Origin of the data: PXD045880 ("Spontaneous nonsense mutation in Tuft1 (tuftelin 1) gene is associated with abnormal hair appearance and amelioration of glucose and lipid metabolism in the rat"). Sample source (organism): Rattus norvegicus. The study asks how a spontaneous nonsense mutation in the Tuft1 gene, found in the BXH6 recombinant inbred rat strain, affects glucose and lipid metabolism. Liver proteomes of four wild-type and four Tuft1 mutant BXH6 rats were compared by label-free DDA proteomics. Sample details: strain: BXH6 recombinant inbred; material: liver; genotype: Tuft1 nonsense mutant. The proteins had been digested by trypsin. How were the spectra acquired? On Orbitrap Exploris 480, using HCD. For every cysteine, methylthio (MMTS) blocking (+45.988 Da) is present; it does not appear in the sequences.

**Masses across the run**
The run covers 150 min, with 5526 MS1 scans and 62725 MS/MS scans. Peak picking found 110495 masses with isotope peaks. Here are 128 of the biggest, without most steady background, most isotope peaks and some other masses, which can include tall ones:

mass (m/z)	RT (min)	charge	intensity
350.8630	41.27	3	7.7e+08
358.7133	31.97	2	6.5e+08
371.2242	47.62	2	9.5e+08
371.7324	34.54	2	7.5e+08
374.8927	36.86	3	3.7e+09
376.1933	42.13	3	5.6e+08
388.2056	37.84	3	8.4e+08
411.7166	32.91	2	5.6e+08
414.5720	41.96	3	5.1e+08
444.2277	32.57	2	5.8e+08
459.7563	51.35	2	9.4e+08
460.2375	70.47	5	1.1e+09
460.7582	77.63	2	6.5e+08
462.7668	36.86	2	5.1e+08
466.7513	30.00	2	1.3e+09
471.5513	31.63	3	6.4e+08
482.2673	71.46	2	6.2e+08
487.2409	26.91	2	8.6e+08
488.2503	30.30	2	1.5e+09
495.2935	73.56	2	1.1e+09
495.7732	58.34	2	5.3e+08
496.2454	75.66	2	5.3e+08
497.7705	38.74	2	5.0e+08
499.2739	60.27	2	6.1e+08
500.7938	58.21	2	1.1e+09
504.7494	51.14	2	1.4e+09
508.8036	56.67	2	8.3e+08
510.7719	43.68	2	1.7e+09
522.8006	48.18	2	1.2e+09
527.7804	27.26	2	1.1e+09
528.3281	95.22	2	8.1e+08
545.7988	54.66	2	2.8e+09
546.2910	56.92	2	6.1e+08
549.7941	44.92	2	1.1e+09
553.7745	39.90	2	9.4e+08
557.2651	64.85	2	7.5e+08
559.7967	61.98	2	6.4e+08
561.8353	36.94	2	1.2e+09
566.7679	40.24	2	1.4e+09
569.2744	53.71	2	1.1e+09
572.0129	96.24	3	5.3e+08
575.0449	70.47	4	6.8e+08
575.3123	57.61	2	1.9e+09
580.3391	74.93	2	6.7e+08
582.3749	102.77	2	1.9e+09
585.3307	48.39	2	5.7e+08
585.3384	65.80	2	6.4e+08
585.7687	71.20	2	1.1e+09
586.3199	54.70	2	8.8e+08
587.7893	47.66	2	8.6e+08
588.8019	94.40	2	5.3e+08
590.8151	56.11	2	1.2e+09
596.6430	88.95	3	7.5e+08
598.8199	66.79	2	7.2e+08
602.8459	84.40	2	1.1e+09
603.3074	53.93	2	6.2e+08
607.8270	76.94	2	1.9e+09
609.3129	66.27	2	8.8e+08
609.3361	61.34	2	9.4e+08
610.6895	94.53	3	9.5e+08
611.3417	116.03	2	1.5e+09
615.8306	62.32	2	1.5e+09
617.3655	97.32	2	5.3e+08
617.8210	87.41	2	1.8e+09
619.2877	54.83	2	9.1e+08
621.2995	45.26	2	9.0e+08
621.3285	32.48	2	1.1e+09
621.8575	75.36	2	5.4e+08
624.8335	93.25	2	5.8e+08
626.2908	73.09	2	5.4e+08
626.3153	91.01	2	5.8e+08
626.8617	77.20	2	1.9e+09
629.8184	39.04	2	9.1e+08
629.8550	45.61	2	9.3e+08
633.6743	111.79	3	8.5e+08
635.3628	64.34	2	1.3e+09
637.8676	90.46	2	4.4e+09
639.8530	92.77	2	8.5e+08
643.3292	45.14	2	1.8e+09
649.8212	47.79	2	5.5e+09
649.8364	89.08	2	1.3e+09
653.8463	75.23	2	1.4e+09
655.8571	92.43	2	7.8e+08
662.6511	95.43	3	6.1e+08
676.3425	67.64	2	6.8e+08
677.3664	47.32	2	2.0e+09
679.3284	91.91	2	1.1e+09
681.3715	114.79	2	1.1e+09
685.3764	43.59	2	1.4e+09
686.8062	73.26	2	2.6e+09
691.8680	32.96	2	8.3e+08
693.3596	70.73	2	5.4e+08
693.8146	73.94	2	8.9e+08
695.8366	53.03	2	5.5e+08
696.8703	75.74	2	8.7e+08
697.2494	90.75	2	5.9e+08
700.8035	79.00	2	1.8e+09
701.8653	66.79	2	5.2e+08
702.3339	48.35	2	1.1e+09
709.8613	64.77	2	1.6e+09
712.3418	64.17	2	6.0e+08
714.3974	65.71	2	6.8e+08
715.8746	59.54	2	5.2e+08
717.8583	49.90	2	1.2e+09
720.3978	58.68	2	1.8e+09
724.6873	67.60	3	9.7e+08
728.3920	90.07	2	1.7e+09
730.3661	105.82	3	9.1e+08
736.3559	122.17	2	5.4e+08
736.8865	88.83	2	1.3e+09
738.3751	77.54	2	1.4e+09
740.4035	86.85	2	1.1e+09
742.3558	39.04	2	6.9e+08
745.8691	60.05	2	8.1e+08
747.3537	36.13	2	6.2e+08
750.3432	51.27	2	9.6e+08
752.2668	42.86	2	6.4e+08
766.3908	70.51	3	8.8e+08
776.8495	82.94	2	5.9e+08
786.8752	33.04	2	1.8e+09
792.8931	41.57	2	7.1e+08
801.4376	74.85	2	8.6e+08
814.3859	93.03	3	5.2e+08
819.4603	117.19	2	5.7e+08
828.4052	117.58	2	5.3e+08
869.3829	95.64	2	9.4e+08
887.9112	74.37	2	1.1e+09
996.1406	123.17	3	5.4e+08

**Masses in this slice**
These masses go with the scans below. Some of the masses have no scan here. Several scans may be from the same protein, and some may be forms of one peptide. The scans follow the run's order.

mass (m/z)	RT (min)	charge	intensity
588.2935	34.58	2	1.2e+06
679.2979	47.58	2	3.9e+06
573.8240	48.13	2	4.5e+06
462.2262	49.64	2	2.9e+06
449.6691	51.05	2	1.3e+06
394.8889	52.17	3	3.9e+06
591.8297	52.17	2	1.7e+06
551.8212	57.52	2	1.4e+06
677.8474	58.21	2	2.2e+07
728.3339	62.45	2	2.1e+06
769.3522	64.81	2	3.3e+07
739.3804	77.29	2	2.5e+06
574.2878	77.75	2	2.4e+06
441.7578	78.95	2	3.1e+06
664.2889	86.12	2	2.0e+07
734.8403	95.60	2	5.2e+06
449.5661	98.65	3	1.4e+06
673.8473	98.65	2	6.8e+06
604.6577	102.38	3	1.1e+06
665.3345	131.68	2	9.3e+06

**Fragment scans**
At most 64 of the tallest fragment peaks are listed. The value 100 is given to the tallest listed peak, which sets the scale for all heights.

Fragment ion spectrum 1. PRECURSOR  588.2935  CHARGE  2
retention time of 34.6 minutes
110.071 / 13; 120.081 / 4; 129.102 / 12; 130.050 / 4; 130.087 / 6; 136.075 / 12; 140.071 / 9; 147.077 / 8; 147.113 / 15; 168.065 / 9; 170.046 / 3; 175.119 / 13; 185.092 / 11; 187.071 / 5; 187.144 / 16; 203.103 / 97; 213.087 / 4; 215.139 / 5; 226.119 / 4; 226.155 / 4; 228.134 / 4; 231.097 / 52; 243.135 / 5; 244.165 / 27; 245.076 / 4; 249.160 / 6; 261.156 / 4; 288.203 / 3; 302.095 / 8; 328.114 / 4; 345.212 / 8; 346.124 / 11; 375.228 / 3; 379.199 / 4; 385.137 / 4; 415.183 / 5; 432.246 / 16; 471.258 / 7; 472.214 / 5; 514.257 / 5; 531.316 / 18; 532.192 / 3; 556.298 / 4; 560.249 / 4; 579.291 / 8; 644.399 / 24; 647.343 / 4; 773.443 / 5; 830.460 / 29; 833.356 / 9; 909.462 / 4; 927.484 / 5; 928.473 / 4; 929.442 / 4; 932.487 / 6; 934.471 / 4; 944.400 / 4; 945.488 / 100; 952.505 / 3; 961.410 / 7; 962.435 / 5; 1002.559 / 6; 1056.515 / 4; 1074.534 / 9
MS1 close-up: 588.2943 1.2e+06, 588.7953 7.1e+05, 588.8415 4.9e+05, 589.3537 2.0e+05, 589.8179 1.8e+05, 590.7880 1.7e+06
Peak assignments:
m/z 147.11: y1 +K
m/z 244.17: y2 +P
m/z 345.21: y3 +T
m/z 432.25: y4 +S
m/z 531.32: y5 +V
m/z 644.40: y6 +I
m/z 773.44: y7 +E
m/z 830.46: y8 +G
m/z 945.49: y9 +D
m/z 1074.53: y10 +E
m/z 231.10: b2 +TE
m/z 346.12: b3 +D
m/z 532.19: b5 +GE
m/z 129.10: y1-H2O
m/z 130.09: y1-NH3
m/z 226.16: y2-H2O
m/z 927.48: y9-H2O
m/z 1056.52: y10-H2O
m/z 213.09: b2-H2O
m/z 328.11: b3-H2O
m/z 385.14: b4-H2O
m/z 203.10: a2
m/z 579.29: parent-H2O++
m/z 187.07: int GE
m/z 215.14: int EI-CO
m/z 243.14: int EI
m/z 245.08: int ED
m/z 415.18: int DGEI
Proposed sequence: TEDGEIVSTPK - very high

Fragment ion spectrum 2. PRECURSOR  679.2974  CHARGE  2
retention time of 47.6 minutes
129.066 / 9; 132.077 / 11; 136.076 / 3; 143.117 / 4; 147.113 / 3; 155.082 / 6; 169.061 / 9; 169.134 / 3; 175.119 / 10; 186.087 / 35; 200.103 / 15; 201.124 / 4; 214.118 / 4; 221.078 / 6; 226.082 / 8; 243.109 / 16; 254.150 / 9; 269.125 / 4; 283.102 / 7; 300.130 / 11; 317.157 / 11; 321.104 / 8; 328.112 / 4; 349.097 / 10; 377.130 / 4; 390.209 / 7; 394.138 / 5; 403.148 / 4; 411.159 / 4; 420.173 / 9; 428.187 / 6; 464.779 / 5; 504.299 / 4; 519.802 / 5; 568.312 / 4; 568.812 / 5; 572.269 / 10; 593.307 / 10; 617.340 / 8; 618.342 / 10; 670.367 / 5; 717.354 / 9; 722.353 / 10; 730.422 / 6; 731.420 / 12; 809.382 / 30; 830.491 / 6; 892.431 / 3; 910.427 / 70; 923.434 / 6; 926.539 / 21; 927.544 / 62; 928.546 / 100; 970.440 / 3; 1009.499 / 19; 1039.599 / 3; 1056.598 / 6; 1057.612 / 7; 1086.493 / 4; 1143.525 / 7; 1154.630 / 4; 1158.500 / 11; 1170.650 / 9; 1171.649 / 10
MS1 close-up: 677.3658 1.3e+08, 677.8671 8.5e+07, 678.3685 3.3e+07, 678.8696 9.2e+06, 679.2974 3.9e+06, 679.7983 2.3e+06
Peak assignments:
m/z 175.12: y1 +R
m/z 593.31: y5
m/z 722.35: y6 +E
m/z 809.38: y7 +S
m/z 910.43: y8 +T
m/z 1009.50: y9 +V
m/z 1158.50: y10 +C
m/z 129.07: b2 +AG
m/z 200.10: b3 +A
m/z 349.10: b4 +C
m/z 321.10: a4
m/z 377.13: int GACV
Proposed sequence: AGACVTSESTVMR - very high

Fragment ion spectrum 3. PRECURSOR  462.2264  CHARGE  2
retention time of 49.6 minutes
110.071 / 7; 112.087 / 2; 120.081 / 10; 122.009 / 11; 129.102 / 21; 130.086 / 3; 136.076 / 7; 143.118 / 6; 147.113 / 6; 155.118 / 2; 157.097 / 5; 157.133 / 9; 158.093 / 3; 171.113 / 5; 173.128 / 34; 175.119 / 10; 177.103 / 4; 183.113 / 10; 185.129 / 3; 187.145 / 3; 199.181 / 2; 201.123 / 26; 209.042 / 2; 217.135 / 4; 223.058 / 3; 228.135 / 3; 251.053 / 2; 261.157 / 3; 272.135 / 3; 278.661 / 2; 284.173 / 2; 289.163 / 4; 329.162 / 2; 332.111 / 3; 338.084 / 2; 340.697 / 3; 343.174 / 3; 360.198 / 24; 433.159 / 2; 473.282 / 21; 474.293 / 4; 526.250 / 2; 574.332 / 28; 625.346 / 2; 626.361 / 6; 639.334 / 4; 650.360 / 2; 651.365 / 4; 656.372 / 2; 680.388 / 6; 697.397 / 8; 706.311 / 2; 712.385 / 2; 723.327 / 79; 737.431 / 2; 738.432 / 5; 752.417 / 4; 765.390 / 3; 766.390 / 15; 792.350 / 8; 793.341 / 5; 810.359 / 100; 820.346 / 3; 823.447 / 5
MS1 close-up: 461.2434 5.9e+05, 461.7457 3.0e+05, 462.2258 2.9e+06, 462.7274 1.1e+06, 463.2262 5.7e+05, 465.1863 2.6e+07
Peak assignments:
m/z 175.12: y1 +R
m/z 289.16: y2 +N
m/z 360.20: y3 +A
m/z 473.28: y4 +I
m/z 574.33: y5 +T
m/z 723.33: y6 +C
m/z 810.36: y7 +S
m/z 201.12: b2 +IS
m/z 158.09: y1-NH3
m/z 272.14: y2-NH3
m/z 343.17: y3-NH3
m/z 278.66: y5-H2O++
m/z 792.35: y7-H2O
m/z 183.11: b2-H2O
m/z 332.11: b3-H2O
m/z 433.16: b4-H2O
m/z 173.13: a2
m/z 157.13: int IA-CO
m/z 185.13: int IA
m/z 223.06: int CT-CO
m/z 251.05: int CT
m/z 338.08: int SCT
m/z 112.09: immonium R-NH3
Proposed sequence: ISCTIANR - very high

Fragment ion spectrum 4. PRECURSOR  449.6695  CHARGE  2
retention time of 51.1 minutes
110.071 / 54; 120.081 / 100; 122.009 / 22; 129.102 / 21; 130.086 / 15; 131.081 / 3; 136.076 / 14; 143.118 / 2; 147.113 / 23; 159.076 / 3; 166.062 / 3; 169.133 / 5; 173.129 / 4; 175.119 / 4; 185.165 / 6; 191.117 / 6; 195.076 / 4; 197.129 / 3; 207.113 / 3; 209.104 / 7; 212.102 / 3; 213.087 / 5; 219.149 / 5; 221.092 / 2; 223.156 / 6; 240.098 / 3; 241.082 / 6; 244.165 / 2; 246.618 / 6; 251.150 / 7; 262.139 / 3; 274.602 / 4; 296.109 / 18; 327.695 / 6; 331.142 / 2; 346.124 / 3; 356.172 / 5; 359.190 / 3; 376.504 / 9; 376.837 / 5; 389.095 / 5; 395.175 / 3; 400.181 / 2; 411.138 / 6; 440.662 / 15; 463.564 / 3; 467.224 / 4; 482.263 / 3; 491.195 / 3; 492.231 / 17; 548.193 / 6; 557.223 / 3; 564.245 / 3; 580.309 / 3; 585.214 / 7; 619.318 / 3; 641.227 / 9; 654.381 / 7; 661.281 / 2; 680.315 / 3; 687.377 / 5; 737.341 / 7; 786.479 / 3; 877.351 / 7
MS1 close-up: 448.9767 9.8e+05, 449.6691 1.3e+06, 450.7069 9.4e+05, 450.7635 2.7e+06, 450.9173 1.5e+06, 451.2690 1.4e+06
Peak assignments:
m/z 147.11: y1 +K
m/z 296.11: y2 +C
m/z 395.18: y3 +V
m/z 492.23: y4 +P
m/z 246.62: y4++
m/z 641.23: y5 +C
m/z 129.10: y1-H2O
m/z 130.09: y1-NH3
m/z 240.10: b2-H2O
m/z 241.08: b2-NH3
m/z 389.10: b3-H2O
m/z 585.21: b5-H2O
m/z 440.66: parent-H2O++
m/z 346.12: int CPV
Proposed sequence: QECPVCK - very high

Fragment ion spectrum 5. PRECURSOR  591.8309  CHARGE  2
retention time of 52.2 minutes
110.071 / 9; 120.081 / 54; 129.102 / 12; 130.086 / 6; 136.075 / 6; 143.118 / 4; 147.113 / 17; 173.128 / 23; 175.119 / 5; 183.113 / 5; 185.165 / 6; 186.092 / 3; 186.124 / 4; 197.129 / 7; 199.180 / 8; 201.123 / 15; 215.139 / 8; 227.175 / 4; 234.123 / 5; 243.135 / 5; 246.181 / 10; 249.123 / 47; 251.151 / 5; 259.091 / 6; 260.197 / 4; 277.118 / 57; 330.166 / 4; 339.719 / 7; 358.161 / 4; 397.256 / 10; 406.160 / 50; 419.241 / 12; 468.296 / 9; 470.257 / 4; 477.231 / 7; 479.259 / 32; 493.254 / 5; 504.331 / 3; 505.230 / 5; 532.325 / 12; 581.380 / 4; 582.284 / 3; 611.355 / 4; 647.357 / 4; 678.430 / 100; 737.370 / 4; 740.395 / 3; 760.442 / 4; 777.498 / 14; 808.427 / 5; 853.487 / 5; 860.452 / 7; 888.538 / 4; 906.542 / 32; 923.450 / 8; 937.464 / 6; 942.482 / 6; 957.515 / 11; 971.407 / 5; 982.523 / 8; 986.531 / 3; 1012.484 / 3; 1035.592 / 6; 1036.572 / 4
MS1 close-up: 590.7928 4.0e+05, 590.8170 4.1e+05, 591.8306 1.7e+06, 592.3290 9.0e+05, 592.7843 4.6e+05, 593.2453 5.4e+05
Peak assignments:
m/z 147.11: y1 +K
m/z 260.20: y2 +I
m/z 397.26: y3 +H
m/z 468.30: y4 +A
m/z 581.38: y5 +I
m/z 678.43: y6 +P
m/z 339.72: y6++
m/z 777.50: y7 +V
m/z 906.54: y8 +E
m/z 1035.59: y9 +E
m/z 277.12: b2 +FE
m/z 406.16: b3 +E
m/z 505.23: b4 +V
m/z 129.10: y1-H2O
m/z 130.09: y1-NH3
m/z 888.54: y8-H2O
m/z 249.12: a2
m/z 477.23: a4
m/z 197.13: int VP
m/z 251.15: int HI
m/z 259.09: int EE
m/z 358.16: int EEV
m/z 419.24: int PIAH
m/z 532.33: int PIAHI
m/z 110.07: immonium H
m/z 120.08: immonium F
Proposed sequence: FEEVPIAHIK - very high

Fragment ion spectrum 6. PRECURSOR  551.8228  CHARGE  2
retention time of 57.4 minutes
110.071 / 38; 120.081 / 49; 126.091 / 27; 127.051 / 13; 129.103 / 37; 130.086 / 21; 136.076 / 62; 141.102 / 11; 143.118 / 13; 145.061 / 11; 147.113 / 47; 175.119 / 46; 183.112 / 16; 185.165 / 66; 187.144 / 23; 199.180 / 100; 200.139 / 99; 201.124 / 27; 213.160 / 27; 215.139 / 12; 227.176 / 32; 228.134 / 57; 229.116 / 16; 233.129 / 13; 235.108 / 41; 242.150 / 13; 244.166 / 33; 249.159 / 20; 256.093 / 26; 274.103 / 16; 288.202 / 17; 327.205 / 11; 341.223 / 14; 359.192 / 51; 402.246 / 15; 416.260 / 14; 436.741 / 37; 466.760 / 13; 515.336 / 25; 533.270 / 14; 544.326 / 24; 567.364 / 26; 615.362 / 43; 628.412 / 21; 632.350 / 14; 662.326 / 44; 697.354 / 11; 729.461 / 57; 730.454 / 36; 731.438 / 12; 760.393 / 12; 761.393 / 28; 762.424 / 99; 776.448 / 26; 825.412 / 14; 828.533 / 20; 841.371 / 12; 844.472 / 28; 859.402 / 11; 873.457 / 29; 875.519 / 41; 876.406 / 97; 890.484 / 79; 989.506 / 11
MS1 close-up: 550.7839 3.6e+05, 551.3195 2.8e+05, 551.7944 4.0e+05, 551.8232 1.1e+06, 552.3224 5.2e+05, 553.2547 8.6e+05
Peak assignments:
m/z 175.12: y1 +R
m/z 288.20: y2 +I
m/z 416.26: y3 +Q
m/z 544.33: y4 +Q
m/z 615.36: y5 +A
m/z 762.42: y6 +F
m/z 890.48: y7 +Q
m/z 213.16: b2 +VL
m/z 341.22: b3 +Q
m/z 873.46: y7-NH3
m/z 185.17: a2
m/z 120.08: immonium F
Proposed sequence: VLQFAQQIR - very high

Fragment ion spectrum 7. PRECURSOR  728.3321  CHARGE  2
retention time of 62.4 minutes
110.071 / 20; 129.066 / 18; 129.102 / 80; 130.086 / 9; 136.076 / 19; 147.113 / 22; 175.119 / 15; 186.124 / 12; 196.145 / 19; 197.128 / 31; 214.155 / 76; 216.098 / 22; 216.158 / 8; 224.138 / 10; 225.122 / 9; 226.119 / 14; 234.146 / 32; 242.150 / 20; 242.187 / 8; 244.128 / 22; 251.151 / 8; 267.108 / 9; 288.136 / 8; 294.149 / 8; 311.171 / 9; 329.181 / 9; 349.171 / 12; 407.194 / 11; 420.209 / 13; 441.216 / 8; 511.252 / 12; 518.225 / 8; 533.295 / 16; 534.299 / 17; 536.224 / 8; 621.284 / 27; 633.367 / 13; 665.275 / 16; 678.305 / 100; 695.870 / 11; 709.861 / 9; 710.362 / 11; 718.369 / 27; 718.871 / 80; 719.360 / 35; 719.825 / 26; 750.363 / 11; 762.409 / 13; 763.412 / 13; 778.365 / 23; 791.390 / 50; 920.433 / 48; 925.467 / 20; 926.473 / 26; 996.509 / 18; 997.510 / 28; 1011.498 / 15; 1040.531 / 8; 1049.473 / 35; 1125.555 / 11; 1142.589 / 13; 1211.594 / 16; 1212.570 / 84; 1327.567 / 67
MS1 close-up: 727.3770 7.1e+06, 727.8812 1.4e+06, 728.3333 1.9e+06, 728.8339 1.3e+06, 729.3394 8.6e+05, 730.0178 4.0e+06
Peak assignments:
m/z 175.12: y1 +R
m/z 621.28: y5
m/z 678.31: y6 +G
m/z 791.39: y7 +I
m/z 920.43: y8 +E
m/z 1049.47: y9 +E
m/z 1327.57: y11 +DY
m/z 244.13: b2 +KD
m/z 407.19: b3 +Y
m/z 665.28: b5 +EE
m/z 778.37: b6 +I
m/z 226.12: b2-H2O
m/z 518.23: b4-H2O
m/z 750.36: a6
m/z 719.83: parent-NH3++
m/z 136.08: immonium Y
Proposed sequence: KDYEEIGPSICR - very high

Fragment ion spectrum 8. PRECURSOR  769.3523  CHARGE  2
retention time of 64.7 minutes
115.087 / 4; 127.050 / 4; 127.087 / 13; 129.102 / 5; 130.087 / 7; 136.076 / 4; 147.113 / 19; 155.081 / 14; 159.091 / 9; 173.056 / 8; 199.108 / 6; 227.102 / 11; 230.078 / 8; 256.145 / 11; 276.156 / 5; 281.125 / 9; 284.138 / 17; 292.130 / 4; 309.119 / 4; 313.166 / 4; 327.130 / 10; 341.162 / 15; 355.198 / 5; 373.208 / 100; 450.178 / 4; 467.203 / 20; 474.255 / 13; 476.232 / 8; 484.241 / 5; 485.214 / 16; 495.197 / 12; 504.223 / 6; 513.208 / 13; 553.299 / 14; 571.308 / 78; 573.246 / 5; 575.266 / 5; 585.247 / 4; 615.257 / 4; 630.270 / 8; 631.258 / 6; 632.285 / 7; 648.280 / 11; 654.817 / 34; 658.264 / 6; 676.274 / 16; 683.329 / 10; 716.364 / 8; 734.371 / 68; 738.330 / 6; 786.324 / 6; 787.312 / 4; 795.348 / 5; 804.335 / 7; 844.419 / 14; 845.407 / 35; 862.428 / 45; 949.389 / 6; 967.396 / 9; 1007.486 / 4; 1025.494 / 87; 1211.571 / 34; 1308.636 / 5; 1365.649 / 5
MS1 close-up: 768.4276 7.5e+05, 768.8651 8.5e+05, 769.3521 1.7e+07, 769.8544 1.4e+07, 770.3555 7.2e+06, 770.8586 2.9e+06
Peak assignments:
m/z 147.11: y1 +K
m/z 276.16: y2 +E
m/z 373.21: y3 +P
m/z 474.26: y4 +T
m/z 571.31: y5 +P
m/z 734.37: y6 +Y
m/z 862.43: y7 +Q
m/z 1025.49: y8 +Y
m/z 1211.57: y9 +W
m/z 1308.64: y10 +P
m/z 654.82: y10++
m/z 1365.65: y11 +G
m/z 683.33: y11++
m/z 173.06: b2 +GD
m/z 230.08: b3 +G
m/z 327.13: b4 +P
m/z 513.21: b5 +W
m/z 676.27: b6 +Y
m/z 804.34: b7 +Q
m/z 967.40: b8 +Y
m/z 129.10: y1-H2O
m/z 130.09: y1-NH3
m/z 355.20: y3-H2O
m/z 553.30: y5-H2O
m/z 716.36: y6-H2O
m/z 844.42: y7-H2O
m/z 845.41: y7-NH3
m/z 1007.49: y8-H2O
m/z 309.12: b4-H2O
m/z 495.20: b5-H2O
m/z 658.26: b6-H2O
m/z 786.32: b7-H2O
m/z 787.31: b7-NH3
m/z 949.39: b8-H2O
m/z 485.21: a5
m/z 648.28: a6
m/z 127.09: int GP-CO
m/z 155.08: int GP
m/z 199.11: int PT
m/z 227.10: int PE
m/z 256.15: int PW-CO
m/z 284.14: int PW
m/z 292.13: int YQ
m/z 341.16: int GPW
m/z 504.22: int GPWY
m/z 738.33: int PWYQY
m/z 136.08: immonium Y
m/z 159.09: immonium W
Proposed sequence: GDGPWYQYPTPEK - very high

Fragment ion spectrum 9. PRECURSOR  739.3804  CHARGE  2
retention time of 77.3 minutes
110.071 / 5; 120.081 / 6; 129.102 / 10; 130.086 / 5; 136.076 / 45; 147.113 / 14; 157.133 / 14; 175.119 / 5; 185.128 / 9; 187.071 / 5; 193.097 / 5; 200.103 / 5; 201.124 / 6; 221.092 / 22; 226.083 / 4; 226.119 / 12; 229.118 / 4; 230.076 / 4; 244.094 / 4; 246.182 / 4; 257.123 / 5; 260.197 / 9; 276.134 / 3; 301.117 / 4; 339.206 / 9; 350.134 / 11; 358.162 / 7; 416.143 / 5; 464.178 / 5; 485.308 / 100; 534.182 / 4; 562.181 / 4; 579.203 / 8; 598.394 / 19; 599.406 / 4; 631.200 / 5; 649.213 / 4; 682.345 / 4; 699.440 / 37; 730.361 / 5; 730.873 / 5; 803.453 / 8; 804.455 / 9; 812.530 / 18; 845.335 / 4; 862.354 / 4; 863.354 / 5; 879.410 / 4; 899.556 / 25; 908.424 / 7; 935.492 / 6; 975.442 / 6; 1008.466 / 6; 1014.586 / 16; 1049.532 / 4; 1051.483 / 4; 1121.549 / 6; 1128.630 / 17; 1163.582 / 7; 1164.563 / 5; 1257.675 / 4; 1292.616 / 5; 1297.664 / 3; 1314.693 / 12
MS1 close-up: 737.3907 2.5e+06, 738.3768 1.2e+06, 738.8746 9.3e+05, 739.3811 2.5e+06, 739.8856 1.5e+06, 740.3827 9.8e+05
Peak assignments:
m/z 147.11: y1 +K
m/z 260.20: y2 +L
m/z 485.31: y4 +PQ
m/z 598.39: y5 +L
m/z 699.44: y6 +T
m/z 812.53: y7 +L
m/z 899.56: y8 +S
m/z 1014.59: y9 +D
m/z 1128.63: y10 +N
m/z 1257.68: y11 +E
m/z 1314.69: y12 +G
m/z 221.09: b2 +YG
m/z 350.13: b3 +E
m/z 464.18: b4 +N
m/z 579.20: b5 +D
m/z 129.10: y1-H2O
m/z 130.09: y1-NH3
m/z 1297.66: y12-NH3
m/z 562.18: b5-NH3
m/z 649.21: b6-NH3
m/z 862.35: b8-H2O
m/z 975.44: b9-H2O
m/z 193.10: a2
m/z 730.87: parent-NH3++
m/z 187.07: int GE
m/z 201.12: int SL
m/z 226.08: int EN-H2O
m/z 226.12: int PQ
m/z 230.08: int ND
m/z 244.09: int EN
m/z 301.12: int GEN
m/z 339.21: int LPQ
m/z 416.14: int GEND
m/z 136.08: immonium Y
Proposed sequence: YGENDSLTLPQLK - very high

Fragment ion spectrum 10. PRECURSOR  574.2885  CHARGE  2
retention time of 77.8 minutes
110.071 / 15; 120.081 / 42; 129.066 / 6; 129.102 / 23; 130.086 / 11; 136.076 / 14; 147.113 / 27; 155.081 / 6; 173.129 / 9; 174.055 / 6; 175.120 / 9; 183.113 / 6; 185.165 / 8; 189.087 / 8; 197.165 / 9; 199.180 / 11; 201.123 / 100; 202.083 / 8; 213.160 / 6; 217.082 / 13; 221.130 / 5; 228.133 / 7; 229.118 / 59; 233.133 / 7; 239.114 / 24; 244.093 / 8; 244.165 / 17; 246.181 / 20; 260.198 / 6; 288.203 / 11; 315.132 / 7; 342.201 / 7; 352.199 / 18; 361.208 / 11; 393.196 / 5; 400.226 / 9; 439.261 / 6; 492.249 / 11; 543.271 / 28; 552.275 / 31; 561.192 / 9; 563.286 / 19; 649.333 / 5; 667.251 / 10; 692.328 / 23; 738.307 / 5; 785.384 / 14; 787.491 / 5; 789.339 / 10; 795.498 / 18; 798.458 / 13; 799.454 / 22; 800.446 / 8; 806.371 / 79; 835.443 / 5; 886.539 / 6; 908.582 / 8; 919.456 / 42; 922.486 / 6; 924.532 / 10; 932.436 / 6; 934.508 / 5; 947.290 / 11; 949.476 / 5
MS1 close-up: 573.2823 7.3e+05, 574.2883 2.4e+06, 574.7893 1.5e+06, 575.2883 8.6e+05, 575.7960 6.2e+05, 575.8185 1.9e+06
Peak assignments:
m/z 147.11: y1 +K
m/z 246.18: y2 +V
m/z 361.21: y3 +D
m/z 492.25: y4 +M
m/z 563.29: y5 +A
m/z 692.33: y6 +E
m/z 806.37: y7 +N
m/z 919.46: y8 +I
m/z 229.12: b2 +DL
m/z 342.20: b3 +I
m/z 129.10: y1-H2O
m/z 130.09: y1-NH3
m/z 789.34: y7-NH3
m/z 201.12: a2
m/z 228.13: int IN
m/z 244.09: int NE
m/z 315.13: int NEA
Proposed sequence: DLINEAMDVK - very high

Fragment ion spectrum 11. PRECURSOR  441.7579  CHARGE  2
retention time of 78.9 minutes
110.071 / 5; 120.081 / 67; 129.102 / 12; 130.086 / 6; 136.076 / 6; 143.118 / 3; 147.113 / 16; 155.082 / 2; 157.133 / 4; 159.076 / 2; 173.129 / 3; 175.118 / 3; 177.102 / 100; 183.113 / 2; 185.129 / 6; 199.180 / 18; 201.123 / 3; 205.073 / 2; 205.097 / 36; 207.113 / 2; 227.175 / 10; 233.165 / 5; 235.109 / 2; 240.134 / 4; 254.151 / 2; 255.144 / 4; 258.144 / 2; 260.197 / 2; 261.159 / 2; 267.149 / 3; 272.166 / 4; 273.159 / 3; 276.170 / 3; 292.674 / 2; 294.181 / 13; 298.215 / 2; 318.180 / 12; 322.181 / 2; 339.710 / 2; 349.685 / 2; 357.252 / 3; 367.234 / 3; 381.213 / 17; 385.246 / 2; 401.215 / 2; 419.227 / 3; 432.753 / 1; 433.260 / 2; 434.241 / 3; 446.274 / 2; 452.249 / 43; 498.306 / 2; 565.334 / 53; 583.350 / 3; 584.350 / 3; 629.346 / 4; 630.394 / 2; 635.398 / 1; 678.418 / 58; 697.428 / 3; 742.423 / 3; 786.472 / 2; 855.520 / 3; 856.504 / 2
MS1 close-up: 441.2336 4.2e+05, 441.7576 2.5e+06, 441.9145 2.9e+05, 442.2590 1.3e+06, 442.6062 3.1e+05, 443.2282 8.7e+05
Peak assignments:
m/z 147.11: y1 +K
m/z 294.18: y2 +F
m/z 381.21: y3 +S
m/z 452.25: y4 +A
m/z 565.33: y5 +I
m/z 678.42: y6 +L
m/z 339.71: y6++
m/z 205.10: b2 +GF
m/z 318.18: b3 +L
m/z 129.10: y1-H2O
m/z 130.09: y1-NH3
m/z 276.17: y2-H2O
m/z 434.24: y4-H2O
m/z 177.10: a2
m/z 432.75: parent-H2O++
m/z 157.13: int IA-CO
m/z 159.08: int AS
m/z 185.13: int IA
m/z 199.18: int LI-CO
m/z 207.11: int SF-CO
m/z 227.18: int LI
m/z 233.17: int FL-CO
m/z 235.11: int SF
m/z 261.16: int FL
m/z 298.22: int LIA
m/z 385.25: int LIAS
m/z 419.23: int IASF
m/z 120.08: immonium F
Proposed sequence: GFLIASFK - very high

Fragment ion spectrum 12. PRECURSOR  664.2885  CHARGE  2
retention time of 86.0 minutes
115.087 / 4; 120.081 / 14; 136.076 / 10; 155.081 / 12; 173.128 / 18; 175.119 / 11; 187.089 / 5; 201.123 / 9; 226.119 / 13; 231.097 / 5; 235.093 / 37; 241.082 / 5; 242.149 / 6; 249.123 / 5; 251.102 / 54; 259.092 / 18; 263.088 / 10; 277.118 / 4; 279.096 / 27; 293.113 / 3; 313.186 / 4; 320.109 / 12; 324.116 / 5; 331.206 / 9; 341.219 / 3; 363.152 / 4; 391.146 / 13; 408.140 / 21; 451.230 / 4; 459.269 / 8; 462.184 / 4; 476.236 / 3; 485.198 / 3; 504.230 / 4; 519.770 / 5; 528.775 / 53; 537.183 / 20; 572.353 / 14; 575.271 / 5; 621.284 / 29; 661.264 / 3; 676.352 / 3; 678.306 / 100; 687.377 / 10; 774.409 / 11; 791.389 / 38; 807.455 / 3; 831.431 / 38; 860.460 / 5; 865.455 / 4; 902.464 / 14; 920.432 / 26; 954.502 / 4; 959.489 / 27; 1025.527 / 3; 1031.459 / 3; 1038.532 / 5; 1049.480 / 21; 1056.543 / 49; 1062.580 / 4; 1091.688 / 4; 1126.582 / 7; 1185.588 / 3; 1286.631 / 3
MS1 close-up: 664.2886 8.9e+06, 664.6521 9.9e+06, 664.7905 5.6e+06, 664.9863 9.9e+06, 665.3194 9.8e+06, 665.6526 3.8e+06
Against scan 7, this peptide measures about 128.09 Da lighter. Shared peaks include that scan's y1, y5, y6, y7, y8 and y9. Shifted by that mass: scan 7's b5 to 537.18 (b4 here).
Peak assignments:
m/z 175.12: y1 +R
m/z 324.12: y2 +C
m/z 621.28: y5 +PSI
m/z 678.31: y6 +G
m/z 791.39: y7 +I
m/z 920.43: y8 +E
m/z 1049.48: y9 +E
m/z 279.10: b2 +DY
m/z 408.14: b3 +E
m/z 537.18: b4 +E
m/z 1031.46: y9-H2O
m/z 251.10: a2
m/z 155.08: int GP
m/z 231.10: int EE-CO
m/z 235.09: int IC-CO
m/z 241.08: int EE-H2O
m/z 259.09: int EE
m/z 263.09: int IC
m/z 293.11: int YE
m/z 136.08: immonium Y
Proposed sequence: DYEEIGPSICR - very high
Further peaks fit a co-eluting peptide: TVTAM[+15.9949]DVVYALK (2+), giving b2 201.12, y7 807.46, y8 954.50, y9 1025.53, y10 1126.58

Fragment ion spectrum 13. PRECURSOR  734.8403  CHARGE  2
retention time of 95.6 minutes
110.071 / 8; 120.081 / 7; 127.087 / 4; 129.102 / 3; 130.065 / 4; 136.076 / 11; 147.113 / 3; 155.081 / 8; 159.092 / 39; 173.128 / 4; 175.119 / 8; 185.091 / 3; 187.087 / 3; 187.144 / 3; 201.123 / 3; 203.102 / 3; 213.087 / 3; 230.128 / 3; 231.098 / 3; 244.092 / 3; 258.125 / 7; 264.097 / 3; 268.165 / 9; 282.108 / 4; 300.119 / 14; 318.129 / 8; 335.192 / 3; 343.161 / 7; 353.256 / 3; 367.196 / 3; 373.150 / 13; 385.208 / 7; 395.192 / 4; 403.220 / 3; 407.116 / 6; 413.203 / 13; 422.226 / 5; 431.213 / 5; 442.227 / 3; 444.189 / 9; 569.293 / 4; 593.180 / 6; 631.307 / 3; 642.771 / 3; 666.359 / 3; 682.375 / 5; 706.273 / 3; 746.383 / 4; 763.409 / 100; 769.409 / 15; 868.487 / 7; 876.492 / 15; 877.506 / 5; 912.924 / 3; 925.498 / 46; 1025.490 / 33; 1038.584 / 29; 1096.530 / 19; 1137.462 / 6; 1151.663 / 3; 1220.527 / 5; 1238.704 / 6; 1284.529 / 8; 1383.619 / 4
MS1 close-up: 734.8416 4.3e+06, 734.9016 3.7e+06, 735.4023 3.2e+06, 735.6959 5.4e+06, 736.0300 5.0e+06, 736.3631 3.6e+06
Peak assignments:
m/z 175.12: y1 +R
m/z 666.36: y5
m/z 763.41: y6 +P
m/z 876.49: y7 +I
m/z 1025.49: y8 +C
m/z 1096.53: y9 +A
m/z 373.15: b3 +GEW
m/z 444.19: b4 +A
m/z 593.18: b5 +C
m/z 706.27: b6 +I
m/z 746.38: y6-NH3
m/z 230.13: int WA-CO
m/z 258.13: int WA
m/z 136.08: immonium Y
m/z 159.09: immonium W
Proposed sequence: GEWACIPYSQLR - very high
Further peaks fit a co-eluting peptide: ETSIIGVSLFSSTK (2+), giving y1 147.11, b2 231.10, b3 318.13, y3 335.19, y4 422.23, b4 431.21, y5 569.29, y6 682.38, y7 769.41, y9 925.50, y10 1038.58, y11 1151.66, y12 1238.70

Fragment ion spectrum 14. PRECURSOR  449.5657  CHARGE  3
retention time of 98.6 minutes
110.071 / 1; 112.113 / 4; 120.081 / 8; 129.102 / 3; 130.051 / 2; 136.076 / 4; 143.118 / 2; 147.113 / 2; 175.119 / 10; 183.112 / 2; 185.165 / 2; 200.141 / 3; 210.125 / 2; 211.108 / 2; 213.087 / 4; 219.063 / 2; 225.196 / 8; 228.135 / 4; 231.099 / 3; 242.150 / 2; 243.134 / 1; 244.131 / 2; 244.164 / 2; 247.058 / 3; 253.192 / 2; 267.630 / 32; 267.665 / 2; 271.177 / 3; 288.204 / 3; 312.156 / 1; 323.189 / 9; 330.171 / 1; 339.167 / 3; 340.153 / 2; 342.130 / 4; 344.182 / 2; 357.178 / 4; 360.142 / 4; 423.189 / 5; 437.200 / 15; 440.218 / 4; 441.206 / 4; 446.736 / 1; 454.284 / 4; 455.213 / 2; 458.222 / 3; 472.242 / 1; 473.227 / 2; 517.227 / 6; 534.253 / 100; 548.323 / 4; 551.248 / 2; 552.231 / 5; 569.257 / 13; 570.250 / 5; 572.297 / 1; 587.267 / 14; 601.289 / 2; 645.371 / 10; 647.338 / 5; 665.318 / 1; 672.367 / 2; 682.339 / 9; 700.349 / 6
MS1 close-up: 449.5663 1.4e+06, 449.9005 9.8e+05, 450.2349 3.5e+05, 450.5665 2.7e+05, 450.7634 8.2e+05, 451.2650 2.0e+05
Peak assignments:
m/z 175.12: y1 +R
m/z 288.20: y2 +L
m/z 437.20: y3 +C
m/z 534.25: y4 +P
m/z 267.63: y4++
m/z 647.34: y5 +L
m/z 228.14: b2 +QV
m/z 357.18: b3 +E
m/z 458.22: b4 +T
m/z 587.27: b5 +E
m/z 700.35: b6 +L
m/z 271.18: y2-NH3
m/z 517.23: y4-NH3
m/z 210.13: b2-H2O
m/z 211.11: b2-NH3
m/z 339.17: b3-H2O
m/z 340.15: b3-NH3
m/z 440.22: b4-H2O
m/z 569.26: b5-H2O
m/z 682.34: b6-H2O
m/z 200.14: a2
m/z 213.09: int ET-H2O
m/z 219.06: int PC-CO
m/z 231.10: int ET
m/z 243.13: int EL
m/z 247.06: int PC
m/z 342.13: int ETE-H2O
m/z 344.18: int TEL
m/z 360.14: int ETE
m/z 473.23: int ETEL
Proposed sequence: QVETELLPCLR - very high

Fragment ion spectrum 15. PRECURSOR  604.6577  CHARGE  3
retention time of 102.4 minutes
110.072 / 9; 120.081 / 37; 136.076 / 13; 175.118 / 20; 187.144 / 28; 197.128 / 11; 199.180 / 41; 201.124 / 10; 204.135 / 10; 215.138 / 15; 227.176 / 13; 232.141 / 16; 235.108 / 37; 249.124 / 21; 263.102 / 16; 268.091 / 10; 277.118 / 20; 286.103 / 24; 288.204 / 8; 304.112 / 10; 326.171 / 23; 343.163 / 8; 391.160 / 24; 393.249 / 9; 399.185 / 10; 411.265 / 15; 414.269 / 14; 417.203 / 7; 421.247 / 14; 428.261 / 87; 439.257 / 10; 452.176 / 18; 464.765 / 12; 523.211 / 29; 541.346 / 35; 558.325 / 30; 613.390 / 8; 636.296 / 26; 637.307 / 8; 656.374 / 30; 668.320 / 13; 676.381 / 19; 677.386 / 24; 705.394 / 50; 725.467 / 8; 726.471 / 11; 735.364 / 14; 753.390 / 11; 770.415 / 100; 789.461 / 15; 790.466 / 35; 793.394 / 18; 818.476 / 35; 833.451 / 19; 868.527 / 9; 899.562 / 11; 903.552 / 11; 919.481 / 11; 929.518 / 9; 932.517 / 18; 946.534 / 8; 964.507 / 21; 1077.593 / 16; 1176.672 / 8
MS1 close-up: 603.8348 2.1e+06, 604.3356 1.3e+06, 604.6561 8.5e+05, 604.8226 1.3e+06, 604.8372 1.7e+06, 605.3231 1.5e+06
Peak assignments:
m/z 175.12: y1 +R
m/z 232.14: y2 +G
m/z 452.18: y4 +AC
m/z 523.21: y5 +A
m/z 636.30: y6 +L
m/z 735.36: y7 +V
m/z 919.48: y9 +AI
m/z 793.39: y15++
m/z 227.18: b2 +LI
m/z 964.51: b9
m/z 1077.59: b10 +I
m/z 1176.67: b11 +V
m/z 199.18: a2
m/z 110.07: immonium H
Proposed sequence: LIEALSHEAIVLAACGR - very high
Further peaks fit a co-eluting peptide: DFQLFGSPLGK (2+), giving y2 204.14, b2 263.10, b3 391.16, y4 414.27, y6 558.33, y7 705.39, y8 818.48, y9 946.53

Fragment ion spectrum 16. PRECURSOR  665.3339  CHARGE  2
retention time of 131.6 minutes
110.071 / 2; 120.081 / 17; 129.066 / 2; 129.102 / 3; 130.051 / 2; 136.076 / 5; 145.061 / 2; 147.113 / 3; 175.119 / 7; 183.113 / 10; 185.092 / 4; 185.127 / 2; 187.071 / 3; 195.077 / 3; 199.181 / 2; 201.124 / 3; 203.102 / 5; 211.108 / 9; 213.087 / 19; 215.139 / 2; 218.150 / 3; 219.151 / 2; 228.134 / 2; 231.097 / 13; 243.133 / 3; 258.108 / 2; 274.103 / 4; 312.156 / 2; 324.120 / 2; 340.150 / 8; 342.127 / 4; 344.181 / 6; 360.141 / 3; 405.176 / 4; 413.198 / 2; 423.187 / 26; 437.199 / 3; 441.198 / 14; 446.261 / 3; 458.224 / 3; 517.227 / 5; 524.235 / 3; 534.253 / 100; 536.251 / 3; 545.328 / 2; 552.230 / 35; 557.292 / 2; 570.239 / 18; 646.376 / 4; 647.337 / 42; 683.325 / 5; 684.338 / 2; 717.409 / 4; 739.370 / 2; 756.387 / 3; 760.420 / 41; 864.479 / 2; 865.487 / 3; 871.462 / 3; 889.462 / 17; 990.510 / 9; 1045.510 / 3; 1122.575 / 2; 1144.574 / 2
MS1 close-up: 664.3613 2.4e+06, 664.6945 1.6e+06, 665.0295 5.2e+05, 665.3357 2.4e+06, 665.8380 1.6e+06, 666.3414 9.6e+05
Compared with scan 14, the neutral mass is about 17.02 Da lighter. Recurring here: that scan's y1, y3, y4 and y5. Moved by the same mass: that scan's b2 to 211.11, b3 to 340.15, b4 to 441.20, b5 to 570.24, b6 to 683.33.
Peak assignments:
m/z 175.12: y1 +R
m/z 437.20: y3 +CL
m/z 534.25: y4 +P
m/z 647.34: y5 +L
m/z 760.42: y6 +L
m/z 889.46: y7 +E
m/z 990.51: y8 +T
m/z 211.11: b2 +[-17.0265]-QV
m/z 340.15: b3 +E
m/z 441.20: b4 +T
m/z 570.24: b5 +E
m/z 683.33: b6 +L
m/z 517.23: y4-NH3
m/z 423.19: b4-H2O
m/z 552.23: b5-H2O
m/z 183.11: a2
m/z 312.16: a3
m/z 203.10: int ET-CO
m/z 213.09: int ET-H2O
m/z 215.14: int EL-CO
m/z 231.10: int ET
m/z 243.13: int EL
m/z 342.13: int ETE-H2O
m/z 344.18: int TEL
m/z 360.14: int ETE
Proposed sequence: [-17.0265]-QVETELLPCLR - very high

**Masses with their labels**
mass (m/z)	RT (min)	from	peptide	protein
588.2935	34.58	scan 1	TEDGEIVSTPK	Nup160
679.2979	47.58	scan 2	AGACVTSESTVMR	Selenoo
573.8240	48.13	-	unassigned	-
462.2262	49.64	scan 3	ISCTIANR	Fn1
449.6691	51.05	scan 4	QECPVCK	Rnf5
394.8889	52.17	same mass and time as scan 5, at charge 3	FEEVPIAHIK	Mrps11
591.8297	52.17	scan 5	FEEVPIAHIK	Mrps11
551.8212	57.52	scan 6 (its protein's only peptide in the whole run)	VLQFAQQIR	Myorg (rests on one peptide)
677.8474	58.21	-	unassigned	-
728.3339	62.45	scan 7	KDYEEIGPSICR	Actr3
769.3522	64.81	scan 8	GDGPWYQYPTPEK	Ndufb5
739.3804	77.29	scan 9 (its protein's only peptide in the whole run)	YGENDSLTLPQLK	Slc39a14 (rests on one peptide)
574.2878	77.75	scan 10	DLINEAMDVK	Stk4
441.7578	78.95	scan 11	GFLIASFK	Tcirg1
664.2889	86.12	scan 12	DYEEIGPSICR	Actr3
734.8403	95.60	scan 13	GEWACIPYSQLR	Fn1 (or a close relative)
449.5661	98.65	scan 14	QVETELLPCLR	Akr7a2
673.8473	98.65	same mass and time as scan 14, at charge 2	QVETELLPCLR	Akr7a2
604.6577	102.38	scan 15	LIEALSHEAIVLAACGR	Rcc2
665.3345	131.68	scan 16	[-17.0265]-QVETELLPCLR	Akr7a2

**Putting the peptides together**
- Scans 3 and 13: 2 peptides of Fibronectin (Fn1, P04937). These scans cover residues 134-141 and 504-515 of its 2477 residues. 1 of the peptides could also come from a close relative.
- Scans 7 and 12: 2 peptides of Actin-related protein 3 (Actr3, Q4V7C7). These scans cover residues 398-409 of its 418 residues.